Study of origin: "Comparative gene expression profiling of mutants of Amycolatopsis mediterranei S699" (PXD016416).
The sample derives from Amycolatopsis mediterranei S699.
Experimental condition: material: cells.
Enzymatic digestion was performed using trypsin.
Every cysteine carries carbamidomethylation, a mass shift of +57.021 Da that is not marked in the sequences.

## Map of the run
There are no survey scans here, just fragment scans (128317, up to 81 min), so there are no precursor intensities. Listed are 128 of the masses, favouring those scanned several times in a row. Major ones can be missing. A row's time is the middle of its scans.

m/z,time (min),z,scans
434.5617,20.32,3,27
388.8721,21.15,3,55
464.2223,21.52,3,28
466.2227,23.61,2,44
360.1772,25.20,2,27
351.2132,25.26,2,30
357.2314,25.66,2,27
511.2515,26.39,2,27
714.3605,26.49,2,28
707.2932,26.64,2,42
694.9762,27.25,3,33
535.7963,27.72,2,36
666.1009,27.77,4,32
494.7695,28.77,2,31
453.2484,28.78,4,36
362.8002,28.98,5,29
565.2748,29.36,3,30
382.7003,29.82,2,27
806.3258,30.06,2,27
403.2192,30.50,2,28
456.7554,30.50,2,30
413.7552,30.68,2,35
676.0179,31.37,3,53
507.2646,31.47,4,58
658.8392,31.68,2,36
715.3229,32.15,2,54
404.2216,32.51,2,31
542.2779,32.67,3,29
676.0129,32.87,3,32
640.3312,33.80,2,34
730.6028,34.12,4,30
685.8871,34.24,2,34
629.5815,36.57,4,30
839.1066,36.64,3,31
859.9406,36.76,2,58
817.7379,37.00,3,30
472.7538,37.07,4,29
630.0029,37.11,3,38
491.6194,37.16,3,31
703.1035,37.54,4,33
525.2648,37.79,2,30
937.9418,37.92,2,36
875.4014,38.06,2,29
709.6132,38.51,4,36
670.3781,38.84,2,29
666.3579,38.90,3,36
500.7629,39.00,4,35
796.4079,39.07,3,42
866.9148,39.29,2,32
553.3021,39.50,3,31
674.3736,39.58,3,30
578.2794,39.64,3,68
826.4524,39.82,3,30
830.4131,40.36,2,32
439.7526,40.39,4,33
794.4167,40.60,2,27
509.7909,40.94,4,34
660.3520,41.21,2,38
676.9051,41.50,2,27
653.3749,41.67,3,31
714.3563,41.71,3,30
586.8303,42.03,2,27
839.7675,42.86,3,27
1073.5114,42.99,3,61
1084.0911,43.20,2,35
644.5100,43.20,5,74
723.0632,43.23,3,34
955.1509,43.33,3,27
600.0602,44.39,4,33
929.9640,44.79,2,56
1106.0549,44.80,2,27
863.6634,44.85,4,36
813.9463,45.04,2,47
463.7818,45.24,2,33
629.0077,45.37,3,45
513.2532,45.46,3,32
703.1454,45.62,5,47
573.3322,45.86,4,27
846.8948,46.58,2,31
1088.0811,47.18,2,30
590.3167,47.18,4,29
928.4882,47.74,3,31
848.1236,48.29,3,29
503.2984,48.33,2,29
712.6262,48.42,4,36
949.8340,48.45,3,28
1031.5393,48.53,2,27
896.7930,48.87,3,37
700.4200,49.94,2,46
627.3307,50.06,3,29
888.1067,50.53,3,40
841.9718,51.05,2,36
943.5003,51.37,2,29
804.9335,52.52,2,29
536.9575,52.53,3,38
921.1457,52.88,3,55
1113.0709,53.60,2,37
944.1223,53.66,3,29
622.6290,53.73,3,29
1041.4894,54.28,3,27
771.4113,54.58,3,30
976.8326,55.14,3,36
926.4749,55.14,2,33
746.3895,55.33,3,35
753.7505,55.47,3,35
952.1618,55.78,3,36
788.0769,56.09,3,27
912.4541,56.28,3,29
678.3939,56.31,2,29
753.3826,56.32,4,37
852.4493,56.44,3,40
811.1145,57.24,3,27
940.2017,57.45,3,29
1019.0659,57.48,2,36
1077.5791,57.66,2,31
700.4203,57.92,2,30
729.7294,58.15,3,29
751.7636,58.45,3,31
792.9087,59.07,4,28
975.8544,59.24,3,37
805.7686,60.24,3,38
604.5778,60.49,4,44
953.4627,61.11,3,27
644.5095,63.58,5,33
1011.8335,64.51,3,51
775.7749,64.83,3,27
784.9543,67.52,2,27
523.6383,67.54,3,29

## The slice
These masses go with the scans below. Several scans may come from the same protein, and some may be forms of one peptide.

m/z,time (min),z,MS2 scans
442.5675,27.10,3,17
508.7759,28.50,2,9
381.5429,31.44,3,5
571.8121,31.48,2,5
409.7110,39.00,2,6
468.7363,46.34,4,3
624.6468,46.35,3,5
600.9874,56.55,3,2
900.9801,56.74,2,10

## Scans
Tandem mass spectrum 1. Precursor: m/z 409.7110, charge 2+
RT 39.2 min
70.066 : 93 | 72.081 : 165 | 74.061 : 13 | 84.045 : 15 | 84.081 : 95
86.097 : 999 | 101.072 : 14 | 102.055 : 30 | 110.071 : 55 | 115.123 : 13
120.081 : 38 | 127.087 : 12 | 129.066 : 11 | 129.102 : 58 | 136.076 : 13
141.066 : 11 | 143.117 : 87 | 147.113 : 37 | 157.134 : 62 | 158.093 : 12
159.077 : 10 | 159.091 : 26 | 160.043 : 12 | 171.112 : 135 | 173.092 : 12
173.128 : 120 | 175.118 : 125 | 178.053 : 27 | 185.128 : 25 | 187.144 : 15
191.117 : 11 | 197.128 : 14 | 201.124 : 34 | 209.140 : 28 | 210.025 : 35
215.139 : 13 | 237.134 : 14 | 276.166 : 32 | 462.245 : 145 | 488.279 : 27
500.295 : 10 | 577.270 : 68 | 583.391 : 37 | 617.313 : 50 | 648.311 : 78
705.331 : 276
Putative peptide: LGADWTR [99%]
Peak labels:
mz,ion
74.061,imm T
86.097,imm L/I
101.072,int. GA-CO
129.066,int. GA
143.117,a2
158.093,y1-NH3
159.091,imm W
171.112,b2
175.118,y1
276.166,y2
462.245,y3
577.270,y4
648.311,y5
705.331,y6

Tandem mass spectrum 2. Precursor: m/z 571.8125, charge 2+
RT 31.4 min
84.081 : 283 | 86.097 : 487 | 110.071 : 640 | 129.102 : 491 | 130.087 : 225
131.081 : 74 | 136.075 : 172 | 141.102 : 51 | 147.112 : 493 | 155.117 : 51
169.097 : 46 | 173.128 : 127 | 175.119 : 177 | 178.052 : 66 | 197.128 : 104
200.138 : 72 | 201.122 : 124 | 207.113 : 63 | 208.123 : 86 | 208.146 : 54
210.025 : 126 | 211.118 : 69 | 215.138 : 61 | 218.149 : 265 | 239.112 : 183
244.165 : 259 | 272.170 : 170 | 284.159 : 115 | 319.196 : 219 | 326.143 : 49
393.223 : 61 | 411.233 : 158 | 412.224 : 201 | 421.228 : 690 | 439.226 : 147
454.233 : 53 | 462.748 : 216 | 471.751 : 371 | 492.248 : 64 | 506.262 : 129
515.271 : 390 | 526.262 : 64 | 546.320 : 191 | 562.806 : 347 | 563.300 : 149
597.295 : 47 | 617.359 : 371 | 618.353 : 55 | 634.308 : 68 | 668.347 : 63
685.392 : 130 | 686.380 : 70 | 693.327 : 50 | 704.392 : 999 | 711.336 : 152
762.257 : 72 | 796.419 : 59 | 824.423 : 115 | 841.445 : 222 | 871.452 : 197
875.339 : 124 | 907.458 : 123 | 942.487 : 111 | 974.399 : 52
Putative peptide: LSTHSAGGLTAK [99%]
Peak labels:
mz,ion
84.081,imm K-NH3
86.097,imm L/I
110.071,imm H
129.102,y1-H2O
130.087,y1-NH3
147.112,y1
173.128,a2
197.128,int. LT-H2O
200.138,y2-H2O
201.122,b2
211.118,int. TH-CO
215.138,int. LT
218.149,y2
239.112,int. TH
284.159,b3-H2O
319.196,y3
326.143,int. STH
411.233,a4
412.224,y9-H2O^2
421.228,y9^2
439.226,b4
454.233,b10-H2O^2
462.748,y10-H2O^2
471.751,y10^2
506.262,y11-H2O^2
515.271,y11^2
526.262,b5
546.320,y6
562.806,prec-H2O^2
563.300,prec-NH3^2
597.295,b6
617.359,y7
686.380,y8-H2O
693.327,b8-H2O
704.392,y8
711.336,b8
824.423,b9
841.445,y9
907.458,b10-H2O
942.487,y10

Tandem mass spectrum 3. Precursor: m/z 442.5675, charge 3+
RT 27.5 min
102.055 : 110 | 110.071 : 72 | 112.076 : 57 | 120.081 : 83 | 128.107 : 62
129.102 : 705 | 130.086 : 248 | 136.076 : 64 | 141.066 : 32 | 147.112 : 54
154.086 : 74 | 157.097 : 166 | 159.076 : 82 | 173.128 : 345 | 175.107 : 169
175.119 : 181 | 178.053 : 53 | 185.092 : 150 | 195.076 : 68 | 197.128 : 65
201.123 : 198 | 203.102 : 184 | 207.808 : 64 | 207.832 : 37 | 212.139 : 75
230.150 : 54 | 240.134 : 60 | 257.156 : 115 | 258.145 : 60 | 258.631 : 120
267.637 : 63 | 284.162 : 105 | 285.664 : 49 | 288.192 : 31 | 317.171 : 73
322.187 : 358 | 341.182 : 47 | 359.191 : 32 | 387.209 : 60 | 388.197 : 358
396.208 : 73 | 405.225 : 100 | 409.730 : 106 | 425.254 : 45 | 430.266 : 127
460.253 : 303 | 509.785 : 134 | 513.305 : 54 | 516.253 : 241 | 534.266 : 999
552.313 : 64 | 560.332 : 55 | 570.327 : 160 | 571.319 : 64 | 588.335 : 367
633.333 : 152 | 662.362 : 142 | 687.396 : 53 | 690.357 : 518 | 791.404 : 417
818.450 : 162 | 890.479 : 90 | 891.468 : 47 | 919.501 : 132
Putative peptide: no reliable match

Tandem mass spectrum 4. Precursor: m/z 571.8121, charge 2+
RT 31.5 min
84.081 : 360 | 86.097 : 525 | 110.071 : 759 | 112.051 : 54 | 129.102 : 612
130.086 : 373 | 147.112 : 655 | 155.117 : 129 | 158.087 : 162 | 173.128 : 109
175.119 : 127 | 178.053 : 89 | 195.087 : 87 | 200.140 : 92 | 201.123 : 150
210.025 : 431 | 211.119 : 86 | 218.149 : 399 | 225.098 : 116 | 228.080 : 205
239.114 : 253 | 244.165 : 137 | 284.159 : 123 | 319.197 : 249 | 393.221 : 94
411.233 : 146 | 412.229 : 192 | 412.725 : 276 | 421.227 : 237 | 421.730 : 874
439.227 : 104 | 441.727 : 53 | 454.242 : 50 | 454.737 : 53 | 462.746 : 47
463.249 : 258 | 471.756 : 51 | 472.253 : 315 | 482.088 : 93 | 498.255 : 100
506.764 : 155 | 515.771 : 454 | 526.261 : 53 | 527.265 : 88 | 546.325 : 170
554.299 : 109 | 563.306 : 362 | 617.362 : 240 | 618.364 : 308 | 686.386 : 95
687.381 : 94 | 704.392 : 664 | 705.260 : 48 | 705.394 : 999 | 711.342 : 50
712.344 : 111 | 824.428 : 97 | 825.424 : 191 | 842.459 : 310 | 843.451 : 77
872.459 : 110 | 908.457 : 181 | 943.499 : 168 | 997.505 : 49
Same precursor as scan 2 and at about the same time. Shared peaks include that scan's y1, y2, y3, y6, y7, y8, y9^2 and y10^2.
Putative peptide: LSTHSAGGLTAK [99%]
Peak labels:
mz,ion
84.081,imm K-NH3
86.097,imm L/I
110.071,imm H
129.102,y1-H2O
130.086,y1-NH3
147.112,y1
173.128,a2
200.140,y2-H2O
201.123,b2
211.119,int. TH-CO
218.149,y2
225.098,int. HS
239.114,int. TH
284.159,b3-H2O
319.197,y3
411.233,a4
412.229,y9-H2O^2
421.227,y9^2
439.227,b4
454.242,b10-H2O^2
462.746,y10-H2O^2
471.756,y10^2
506.764,y11-NH3^2
526.261,b5
546.325,y6
563.306,prec-NH3^2
617.362,y7
686.386,y8-H2O
704.392,y8
711.342,b8
824.428,b9

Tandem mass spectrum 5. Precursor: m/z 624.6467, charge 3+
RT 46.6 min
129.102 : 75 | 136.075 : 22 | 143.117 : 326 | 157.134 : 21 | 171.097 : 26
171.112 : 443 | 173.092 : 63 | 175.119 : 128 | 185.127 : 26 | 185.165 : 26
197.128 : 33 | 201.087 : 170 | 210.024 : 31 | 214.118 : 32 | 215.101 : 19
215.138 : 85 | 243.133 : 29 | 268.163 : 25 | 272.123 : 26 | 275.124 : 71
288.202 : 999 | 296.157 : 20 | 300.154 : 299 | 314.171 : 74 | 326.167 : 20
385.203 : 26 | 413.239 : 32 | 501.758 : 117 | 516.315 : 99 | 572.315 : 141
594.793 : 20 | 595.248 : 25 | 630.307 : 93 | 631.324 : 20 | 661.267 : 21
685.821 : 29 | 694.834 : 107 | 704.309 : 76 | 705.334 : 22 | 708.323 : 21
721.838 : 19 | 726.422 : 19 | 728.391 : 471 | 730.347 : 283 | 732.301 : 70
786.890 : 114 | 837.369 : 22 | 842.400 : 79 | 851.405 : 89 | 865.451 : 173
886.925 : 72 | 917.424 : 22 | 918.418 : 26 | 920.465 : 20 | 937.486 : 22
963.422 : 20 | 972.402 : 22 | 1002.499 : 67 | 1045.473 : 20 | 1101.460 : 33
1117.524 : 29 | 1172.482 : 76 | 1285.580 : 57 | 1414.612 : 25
Putative peptide: VAELAEAADHHPDIDIR [99%]
Peak labels:
mz,ion
143.117,a2
157.134,int. LA-CO
171.112,b2
173.092,int. AE-CO
175.119,y1
185.127,int. LA
201.087,int. AE
215.138,int. EL-CO
243.133,int. EL
272.123,int. AEA
275.124,int. HH
288.202,y2
296.157,int. AEL-H2O
300.154,b3
314.171,int. AEL
326.167,int. PDI
413.239,b4
501.758,y8^2
516.315,y4
594.793,y10^2
630.307,y11^2
685.821,y12-H2O^2
694.834,y12^2
721.838,y13-NH3^2
728.391,y6
730.347,y13^2
786.890,y14^2
842.400,y15-H2O^2
851.405,y15^2
865.451,y7
886.925,y16^2
1002.499,y8
1117.524,y9

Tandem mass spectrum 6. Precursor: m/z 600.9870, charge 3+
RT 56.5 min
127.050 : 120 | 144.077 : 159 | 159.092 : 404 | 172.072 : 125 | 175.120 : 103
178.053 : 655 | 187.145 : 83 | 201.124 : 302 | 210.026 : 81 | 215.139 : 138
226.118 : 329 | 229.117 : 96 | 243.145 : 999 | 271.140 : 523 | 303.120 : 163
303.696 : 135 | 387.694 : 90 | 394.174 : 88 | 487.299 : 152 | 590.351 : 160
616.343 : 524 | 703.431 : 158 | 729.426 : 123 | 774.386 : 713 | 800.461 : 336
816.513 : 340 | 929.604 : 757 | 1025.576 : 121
Putative peptide: EVELASFPQAIEVVNR [90%]
Peak labels:
mz,ion
175.120,y1
201.124,a2
229.117,b2
487.299,y4
616.343,y5
729.426,y6
800.461,y7
1025.576,y9

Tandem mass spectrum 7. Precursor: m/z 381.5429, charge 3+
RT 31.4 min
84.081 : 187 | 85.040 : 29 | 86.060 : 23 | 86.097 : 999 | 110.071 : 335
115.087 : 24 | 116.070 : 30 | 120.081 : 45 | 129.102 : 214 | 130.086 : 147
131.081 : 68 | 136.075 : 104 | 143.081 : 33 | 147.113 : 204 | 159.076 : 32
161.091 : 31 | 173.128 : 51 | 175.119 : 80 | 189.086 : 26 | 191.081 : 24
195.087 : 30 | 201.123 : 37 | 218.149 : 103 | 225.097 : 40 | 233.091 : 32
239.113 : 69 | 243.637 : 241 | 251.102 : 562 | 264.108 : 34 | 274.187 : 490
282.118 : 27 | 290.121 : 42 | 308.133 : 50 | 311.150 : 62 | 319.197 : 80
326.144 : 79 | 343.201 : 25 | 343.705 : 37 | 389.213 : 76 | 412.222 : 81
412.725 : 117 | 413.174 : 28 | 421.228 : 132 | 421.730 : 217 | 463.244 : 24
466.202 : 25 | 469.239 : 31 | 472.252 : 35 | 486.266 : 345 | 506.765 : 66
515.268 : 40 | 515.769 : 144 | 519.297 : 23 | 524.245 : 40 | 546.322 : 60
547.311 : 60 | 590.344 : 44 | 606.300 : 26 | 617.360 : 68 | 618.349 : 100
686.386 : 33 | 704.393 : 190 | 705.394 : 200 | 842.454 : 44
Same neutral mass as scan 4, at another charge and at about the same time. Recurring here: that scan's b2, y1, y2, y3, y6, y7, y8 and y9^2.
Putative peptide: LSTHSAGGLTAK [99%]
Peak labels:
mz,ion
84.081,imm K-NH3
86.097,imm L/I
110.071,imm H
129.102,y1-H2O
130.086,y1-NH3
147.113,y1
173.128,a2
201.123,b2
218.149,y2
308.133,int. STH-H2O
319.197,y3
326.144,int. STH
412.222,y9-H2O^2
413.174,int. STHS
421.228,y9^2
463.244,b10^2
515.268,y11^2
546.322,y6
617.360,y7
686.386,y8-H2O
704.393,y8

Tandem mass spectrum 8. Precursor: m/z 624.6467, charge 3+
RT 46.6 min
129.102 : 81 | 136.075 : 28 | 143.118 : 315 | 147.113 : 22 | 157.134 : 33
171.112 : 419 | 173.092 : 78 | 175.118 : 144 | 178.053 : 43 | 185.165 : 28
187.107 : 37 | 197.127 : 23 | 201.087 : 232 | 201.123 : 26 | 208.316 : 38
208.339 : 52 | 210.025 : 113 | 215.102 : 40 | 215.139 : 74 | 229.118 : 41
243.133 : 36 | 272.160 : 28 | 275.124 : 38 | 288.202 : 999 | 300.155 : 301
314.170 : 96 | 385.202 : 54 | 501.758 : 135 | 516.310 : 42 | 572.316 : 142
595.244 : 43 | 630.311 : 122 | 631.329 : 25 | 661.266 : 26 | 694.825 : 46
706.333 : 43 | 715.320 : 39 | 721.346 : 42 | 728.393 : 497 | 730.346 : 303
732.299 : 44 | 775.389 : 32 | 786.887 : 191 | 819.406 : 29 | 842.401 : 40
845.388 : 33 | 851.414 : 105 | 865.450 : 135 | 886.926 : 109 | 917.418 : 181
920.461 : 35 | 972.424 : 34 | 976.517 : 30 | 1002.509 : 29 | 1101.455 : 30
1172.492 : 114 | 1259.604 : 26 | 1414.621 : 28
Same precursor as scan 5 and at about the same time. The peaks in common include scan 5's y8, y8^2, y11^2, y12^2, y13^2, y14^2, y15^2 and y16^2.
Putative peptide: VAELAEAADHHPDIDIR [99%]
Peak labels:
mz,ion
143.118,a2
171.112,b2
173.092,int. AE-CO
175.118,y1
201.087,int. AE
201.123,int. DI-CO
215.139,int. EL-CO
229.118,int. DI
243.133,int. EL
272.160,a3
275.124,int. HH
288.202,y2
300.155,b3
314.170,int. AEL
501.758,y8^2
516.310,y4
630.311,y11^2
694.825,y12^2
721.346,y13-H2O^2
728.393,y6
730.346,y13^2
786.887,y14^2
842.401,y15-H2O^2
851.414,y15^2
865.450,y7
886.926,y16^2
1002.509,y8
1259.604,y11

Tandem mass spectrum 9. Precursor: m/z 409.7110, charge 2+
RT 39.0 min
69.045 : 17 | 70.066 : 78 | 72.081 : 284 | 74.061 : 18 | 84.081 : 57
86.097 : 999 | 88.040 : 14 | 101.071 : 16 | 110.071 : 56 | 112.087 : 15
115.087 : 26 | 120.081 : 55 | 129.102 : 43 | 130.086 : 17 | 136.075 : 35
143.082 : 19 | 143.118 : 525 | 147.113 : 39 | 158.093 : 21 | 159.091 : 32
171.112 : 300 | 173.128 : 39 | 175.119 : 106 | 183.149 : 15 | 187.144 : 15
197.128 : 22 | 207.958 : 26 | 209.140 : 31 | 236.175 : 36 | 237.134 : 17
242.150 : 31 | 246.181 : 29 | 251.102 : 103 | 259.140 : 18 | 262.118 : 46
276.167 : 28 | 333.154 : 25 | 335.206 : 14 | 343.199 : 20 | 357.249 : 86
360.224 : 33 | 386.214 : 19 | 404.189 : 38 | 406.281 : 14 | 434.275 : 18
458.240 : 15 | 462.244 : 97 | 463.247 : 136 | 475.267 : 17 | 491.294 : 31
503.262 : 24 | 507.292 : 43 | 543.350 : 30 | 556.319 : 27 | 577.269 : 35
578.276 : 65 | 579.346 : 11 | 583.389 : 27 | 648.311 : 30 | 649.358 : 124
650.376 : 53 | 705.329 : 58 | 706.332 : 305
Same precursor as scan 1 and at about the same time. The peaks in common include that scan's b2, y1, y2, y3, y4, y5 and y6.
Putative peptide: LGADWTR [99%]
Peak labels:
mz,ion
74.061,imm T
86.097,imm L/I
88.040,imm D
112.087,imm R-NH3
143.118,a2
158.093,y1-NH3
159.091,imm W
171.112,b2
175.119,y1
242.150,b3
259.140,y2-NH3
276.167,y2
462.244,y3
577.269,y4
648.311,y5
705.329,y6

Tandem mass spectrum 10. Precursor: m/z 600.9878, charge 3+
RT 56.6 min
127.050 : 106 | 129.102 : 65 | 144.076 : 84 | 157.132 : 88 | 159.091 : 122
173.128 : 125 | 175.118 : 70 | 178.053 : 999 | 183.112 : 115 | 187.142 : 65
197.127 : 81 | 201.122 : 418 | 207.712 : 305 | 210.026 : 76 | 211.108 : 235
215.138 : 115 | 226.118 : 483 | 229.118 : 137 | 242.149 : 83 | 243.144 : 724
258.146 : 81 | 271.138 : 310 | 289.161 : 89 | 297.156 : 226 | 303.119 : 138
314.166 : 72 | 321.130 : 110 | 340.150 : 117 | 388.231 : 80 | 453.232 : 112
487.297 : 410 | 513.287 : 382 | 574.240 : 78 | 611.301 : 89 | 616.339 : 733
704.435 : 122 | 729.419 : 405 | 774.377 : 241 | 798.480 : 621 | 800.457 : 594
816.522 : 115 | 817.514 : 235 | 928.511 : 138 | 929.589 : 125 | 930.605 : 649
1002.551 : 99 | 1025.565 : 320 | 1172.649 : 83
The same precursor as scan 6 and at about the same time. Recurring here: that scan's b2, y1, y4, y5, y6, y7 and y9.
Putative peptide: EVELASFPQAIEVVNR [99%]
Peak labels:
mz,ion
175.118,y1
201.122,a2
211.108,b2-H2O
229.118,b2
289.161,y2
297.156,int. PQA
340.150,b3-H2O
388.231,y3
453.232,b4-H2O
487.297,y4
513.287,y9^2
611.301,b6-H2O
616.339,y5
729.419,y6
800.457,y7
928.511,y8
1025.565,y9
1172.649,y10

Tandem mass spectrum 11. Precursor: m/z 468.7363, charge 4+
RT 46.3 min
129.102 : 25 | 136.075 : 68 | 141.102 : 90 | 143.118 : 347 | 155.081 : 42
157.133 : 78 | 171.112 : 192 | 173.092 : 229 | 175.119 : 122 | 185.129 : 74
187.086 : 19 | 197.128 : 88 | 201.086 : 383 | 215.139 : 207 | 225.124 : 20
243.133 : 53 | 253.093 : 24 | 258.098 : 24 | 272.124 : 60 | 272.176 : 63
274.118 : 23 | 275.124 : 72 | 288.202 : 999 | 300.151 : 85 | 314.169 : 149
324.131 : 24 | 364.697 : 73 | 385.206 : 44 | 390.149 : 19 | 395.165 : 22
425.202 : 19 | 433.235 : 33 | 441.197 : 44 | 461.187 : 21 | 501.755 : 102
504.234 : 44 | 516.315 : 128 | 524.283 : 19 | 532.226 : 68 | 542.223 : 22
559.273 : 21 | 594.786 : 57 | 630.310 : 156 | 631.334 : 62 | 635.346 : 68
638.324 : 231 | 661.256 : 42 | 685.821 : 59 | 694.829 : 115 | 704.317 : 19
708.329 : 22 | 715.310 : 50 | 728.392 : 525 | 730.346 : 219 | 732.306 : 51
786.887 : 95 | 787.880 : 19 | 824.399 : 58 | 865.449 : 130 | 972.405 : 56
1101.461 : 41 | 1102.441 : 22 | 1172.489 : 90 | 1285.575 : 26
The same neutral mass as scan 5, at another charge and at about the same time. Recurring here: that scan's y6, y7, y8^2, y10^2, y11^2, y12^2, y13^2 and y14^2.
Putative peptide: VAELAEAADHHPDIDIR [99%]
Peak labels:
mz,ion
143.118,a2
157.133,int. LA-CO
171.112,b2
173.092,int. AE-CO
175.119,y1
185.129,int. LA
201.086,int. AE
215.139,int. EL-CO
225.124,int. EL-H2O
243.133,int. EL
253.093,int. DH
272.124,int. AEA
275.124,int. HH
288.202,y2
300.151,b3
314.169,int. AEL
324.131,int. ADH
364.697,y6^2
385.206,int. AELA
390.149,int. DHH
395.165,int. AADH
433.235,y7^2
441.197,int. PDID
461.187,int. ADHH
501.755,y8^2
504.234,b10^2
516.315,y4
559.273,y9^2
594.786,y10^2
630.310,y11^2
631.334,y5
685.821,y12-H2O^2
694.829,y12^2
728.392,y6
730.346,y13^2
786.887,y14^2
865.449,y7

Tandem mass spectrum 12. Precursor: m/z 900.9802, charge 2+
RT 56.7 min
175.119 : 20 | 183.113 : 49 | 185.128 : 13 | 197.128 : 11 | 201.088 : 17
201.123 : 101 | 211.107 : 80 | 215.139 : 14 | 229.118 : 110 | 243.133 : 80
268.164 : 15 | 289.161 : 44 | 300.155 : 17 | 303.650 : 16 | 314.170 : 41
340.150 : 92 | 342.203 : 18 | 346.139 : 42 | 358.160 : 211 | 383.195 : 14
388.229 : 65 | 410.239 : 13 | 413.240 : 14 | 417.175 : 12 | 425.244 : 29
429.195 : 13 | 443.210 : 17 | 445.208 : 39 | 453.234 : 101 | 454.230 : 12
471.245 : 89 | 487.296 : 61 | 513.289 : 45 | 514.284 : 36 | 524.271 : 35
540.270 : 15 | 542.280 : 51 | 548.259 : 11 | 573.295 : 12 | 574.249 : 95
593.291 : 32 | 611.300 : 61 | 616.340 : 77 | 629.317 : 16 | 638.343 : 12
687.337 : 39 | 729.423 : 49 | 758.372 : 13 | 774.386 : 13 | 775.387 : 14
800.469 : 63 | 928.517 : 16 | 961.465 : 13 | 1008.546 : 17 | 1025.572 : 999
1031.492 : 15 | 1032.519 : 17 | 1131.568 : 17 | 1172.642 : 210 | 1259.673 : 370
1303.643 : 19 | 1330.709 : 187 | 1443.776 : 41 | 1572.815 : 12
Same neutral mass as scan 10, at another charge and at about the same time. The peaks in common include that scan's y3, y4, y5, y6, y8, y9, y9^2 and y10.
Putative peptide: EVELASFPQAIEVVNR [99%]
Peak labels:
mz,ion
175.119,y1
185.128,int. LA
201.123,a2
211.107,b2-H2O
215.139,int. EL-CO
229.118,b2
243.133,int. EL
289.161,y2
314.170,int. ELA
340.150,b3-H2O
342.203,int. VEL
358.160,b3
388.229,y3
410.239,int. PQAI
413.240,int. VELA
453.234,b4-H2O
471.245,b4
487.296,y4
513.289,y9^2
514.284,a5
524.271,b5-H2O
542.280,b5
611.300,b6-H2O
616.340,y5
629.317,b6
729.423,y6
758.372,b7-H2O
928.517,y8
1008.546,y9-NH3
1025.572,y9
1172.642,y10
1259.673,y11
1330.709,y12

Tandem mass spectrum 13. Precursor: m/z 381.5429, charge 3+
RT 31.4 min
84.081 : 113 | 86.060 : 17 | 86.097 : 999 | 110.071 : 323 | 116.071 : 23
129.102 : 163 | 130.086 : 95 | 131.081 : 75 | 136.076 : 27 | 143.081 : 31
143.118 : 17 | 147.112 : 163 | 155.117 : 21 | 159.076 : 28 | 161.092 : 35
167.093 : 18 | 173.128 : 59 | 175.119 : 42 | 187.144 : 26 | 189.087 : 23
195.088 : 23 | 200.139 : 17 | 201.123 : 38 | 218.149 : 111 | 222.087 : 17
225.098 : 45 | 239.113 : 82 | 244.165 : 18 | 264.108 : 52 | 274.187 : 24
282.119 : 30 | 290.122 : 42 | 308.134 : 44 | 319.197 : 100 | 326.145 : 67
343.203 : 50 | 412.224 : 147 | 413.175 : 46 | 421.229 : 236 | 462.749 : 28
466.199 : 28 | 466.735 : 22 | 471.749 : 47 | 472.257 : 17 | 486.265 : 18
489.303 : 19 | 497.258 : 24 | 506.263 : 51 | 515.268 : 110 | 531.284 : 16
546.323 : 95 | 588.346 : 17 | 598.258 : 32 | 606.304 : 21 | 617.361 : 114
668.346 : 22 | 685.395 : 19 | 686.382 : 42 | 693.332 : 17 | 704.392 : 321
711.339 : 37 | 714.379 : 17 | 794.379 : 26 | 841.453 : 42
The same precursor as scan 7 and at about the same time. The peaks in common include that scan's y1, y2, y3, y6, y7, y8, y9^2 and y11^2.
Putative peptide: LSTHSAGGLTAK [99%]
Peak labels:
mz,ion
84.081,imm K-NH3
86.097,imm L/I
110.071,imm H
129.102,y1-H2O
130.086,y1-NH3
131.081,int. SA-CO
147.112,y1
159.076,int. SA
161.092,int. ST-CO
173.128,a2
189.087,int. ST
200.139,y2-H2O
201.123,b2
218.149,y2
225.098,int. HS
239.113,int. TH
308.134,int. STH-H2O
319.197,y3
326.145,int. STH
412.224,y9-H2O^2
413.175,int. STHS
421.229,y9^2
462.749,y10-H2O^2
471.749,y10^2
489.303,y5
506.263,y11-H2O^2
515.268,y11^2
546.323,y6
617.361,y7
686.382,y8-H2O
693.332,b8-H2O
704.392,y8
711.339,b8
841.453,y9

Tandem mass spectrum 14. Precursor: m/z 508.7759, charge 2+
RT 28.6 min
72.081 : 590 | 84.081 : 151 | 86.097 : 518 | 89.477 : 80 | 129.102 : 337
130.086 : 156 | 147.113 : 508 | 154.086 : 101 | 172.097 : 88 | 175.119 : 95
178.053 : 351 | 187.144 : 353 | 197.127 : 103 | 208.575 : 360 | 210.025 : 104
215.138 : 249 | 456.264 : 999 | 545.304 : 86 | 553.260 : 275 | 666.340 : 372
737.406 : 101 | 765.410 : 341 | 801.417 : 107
Putative peptide: none found

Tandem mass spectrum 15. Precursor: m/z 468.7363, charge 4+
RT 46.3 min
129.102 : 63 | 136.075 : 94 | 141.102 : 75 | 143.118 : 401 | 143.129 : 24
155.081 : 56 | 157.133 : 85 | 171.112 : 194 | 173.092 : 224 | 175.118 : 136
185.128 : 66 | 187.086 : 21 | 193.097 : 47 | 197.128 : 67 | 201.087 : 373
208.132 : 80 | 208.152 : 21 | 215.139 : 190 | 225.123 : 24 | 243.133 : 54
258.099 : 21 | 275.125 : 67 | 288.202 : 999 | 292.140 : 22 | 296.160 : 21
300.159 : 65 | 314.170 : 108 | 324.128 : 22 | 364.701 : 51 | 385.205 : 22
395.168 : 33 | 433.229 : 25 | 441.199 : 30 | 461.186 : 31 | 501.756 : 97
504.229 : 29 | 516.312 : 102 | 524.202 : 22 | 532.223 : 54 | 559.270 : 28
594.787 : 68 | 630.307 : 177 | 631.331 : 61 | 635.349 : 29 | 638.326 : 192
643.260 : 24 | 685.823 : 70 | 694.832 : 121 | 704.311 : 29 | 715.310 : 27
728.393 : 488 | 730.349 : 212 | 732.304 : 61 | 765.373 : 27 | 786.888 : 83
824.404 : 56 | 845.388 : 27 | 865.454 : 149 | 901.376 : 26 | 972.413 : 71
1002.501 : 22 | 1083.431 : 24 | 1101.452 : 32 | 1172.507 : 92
The same precursor as scan 11 and at about the same time. Shared peaks include that scan's y7^2, y8^2, y9^2, y10^2, y11^2, y12^2, y13^2 and y14^2.
Putative peptide: VAELAEAADHHPDIDIR [99%]
Peak labels:
mz,ion
143.118,a2
157.133,int. LA-CO
171.112,b2
173.092,int. AE-CO
175.118,y1
185.128,int. LA
201.087,int. AE
215.139,int. EL-CO
225.123,int. EL-H2O
243.133,int. EL
275.125,int. HH
288.202,y2
296.160,int. AEL-H2O
300.159,b3
314.170,int. AEL
324.128,int. ADH
364.701,y6^2
385.205,int. AELA
395.168,int. AADH
433.229,y7^2
441.199,int. PDID
461.186,int. ADHH
501.756,y8^2
516.312,y4
559.270,y9^2
594.787,y10^2
630.307,y11^2
631.331,y5
685.823,y12-H2O^2
694.832,y12^2
728.393,y6
730.349,y13^2
786.888,y14^2
865.454,y7
1002.501,y8

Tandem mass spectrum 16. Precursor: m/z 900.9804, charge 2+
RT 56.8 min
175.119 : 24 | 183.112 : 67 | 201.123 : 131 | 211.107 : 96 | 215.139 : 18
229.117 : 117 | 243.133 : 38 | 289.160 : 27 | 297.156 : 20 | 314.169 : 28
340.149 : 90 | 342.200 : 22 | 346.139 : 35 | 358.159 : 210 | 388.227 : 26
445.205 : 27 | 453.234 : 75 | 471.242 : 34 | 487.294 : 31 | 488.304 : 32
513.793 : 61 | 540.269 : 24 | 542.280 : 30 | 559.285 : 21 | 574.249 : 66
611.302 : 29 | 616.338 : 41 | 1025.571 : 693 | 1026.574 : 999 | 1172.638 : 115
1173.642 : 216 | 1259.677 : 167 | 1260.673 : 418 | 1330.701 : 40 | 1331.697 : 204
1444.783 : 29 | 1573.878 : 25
The same precursor as scan 12 and at about the same time. The peaks in common include scan 12's y2, y3, y4, y5, y9, y10, y11 and y12.
Putative peptide: EVELASFPQAIEVVNR [99%]
Peak labels:
mz,ion
175.119,y1
201.123,a2
211.107,b2-H2O
215.139,int. EL-CO
229.117,b2
243.133,int. EL
289.160,y2
297.156,int. PQA
314.169,int. ELA
340.149,b3-H2O
342.200,int. VEL
358.159,b3
388.227,y3
453.234,b4-H2O
471.242,b4
487.294,y4
542.280,b5
611.302,b6-H2O
616.338,y5
1025.571,y9
1172.638,y10
1259.677,y11
1330.701,y12

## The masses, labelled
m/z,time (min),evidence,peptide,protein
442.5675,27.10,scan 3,unknown,-
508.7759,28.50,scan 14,unknown,-
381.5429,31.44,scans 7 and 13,LSTHSAGGLTAK,Putative pterin-4-alpha-carbinolamine dehydratase (A0A9R0P5W0)
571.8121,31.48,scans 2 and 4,LSTHSAGGLTAK,Putative pterin-4-alpha-carbinolamine dehydratase (A0A9R0P5W0)
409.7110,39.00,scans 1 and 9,LGADWTR,Putative pterin-4-alpha-carbinolamine dehydratase (A0A9R0P5W0)
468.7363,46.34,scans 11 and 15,VAELAEAADHHPDIDIR,Putative pterin-4-alpha-carbinolamine dehydratase (A0A9R0P5W0)
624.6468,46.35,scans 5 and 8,VAELAEAADHHPDIDIR,Putative pterin-4-alpha-carbinolamine dehydratase (A0A9R0P5W0)
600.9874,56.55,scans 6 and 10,EVELASFPQAIEVVNR,Putative pterin-4-alpha-carbinolamine dehydratase (A0A9R0P5W0)
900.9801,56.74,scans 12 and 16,EVELASFPQAIEVVNR,Putative pterin-4-alpha-carbinolamine dehydratase (A0A9R0P5W0)

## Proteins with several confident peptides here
- Scans 1, 2, 4, 5, 6, 7, 8, 9, 10, 11, 12, 13, 15 and 16: 4 peptides of Putative pterin-4-alpha-carbinolamine dehydratase (RAM_41320, A0A9R0P5W0). These scans cover residues 14-20, 28-60 and 68-79 of its 94 residues.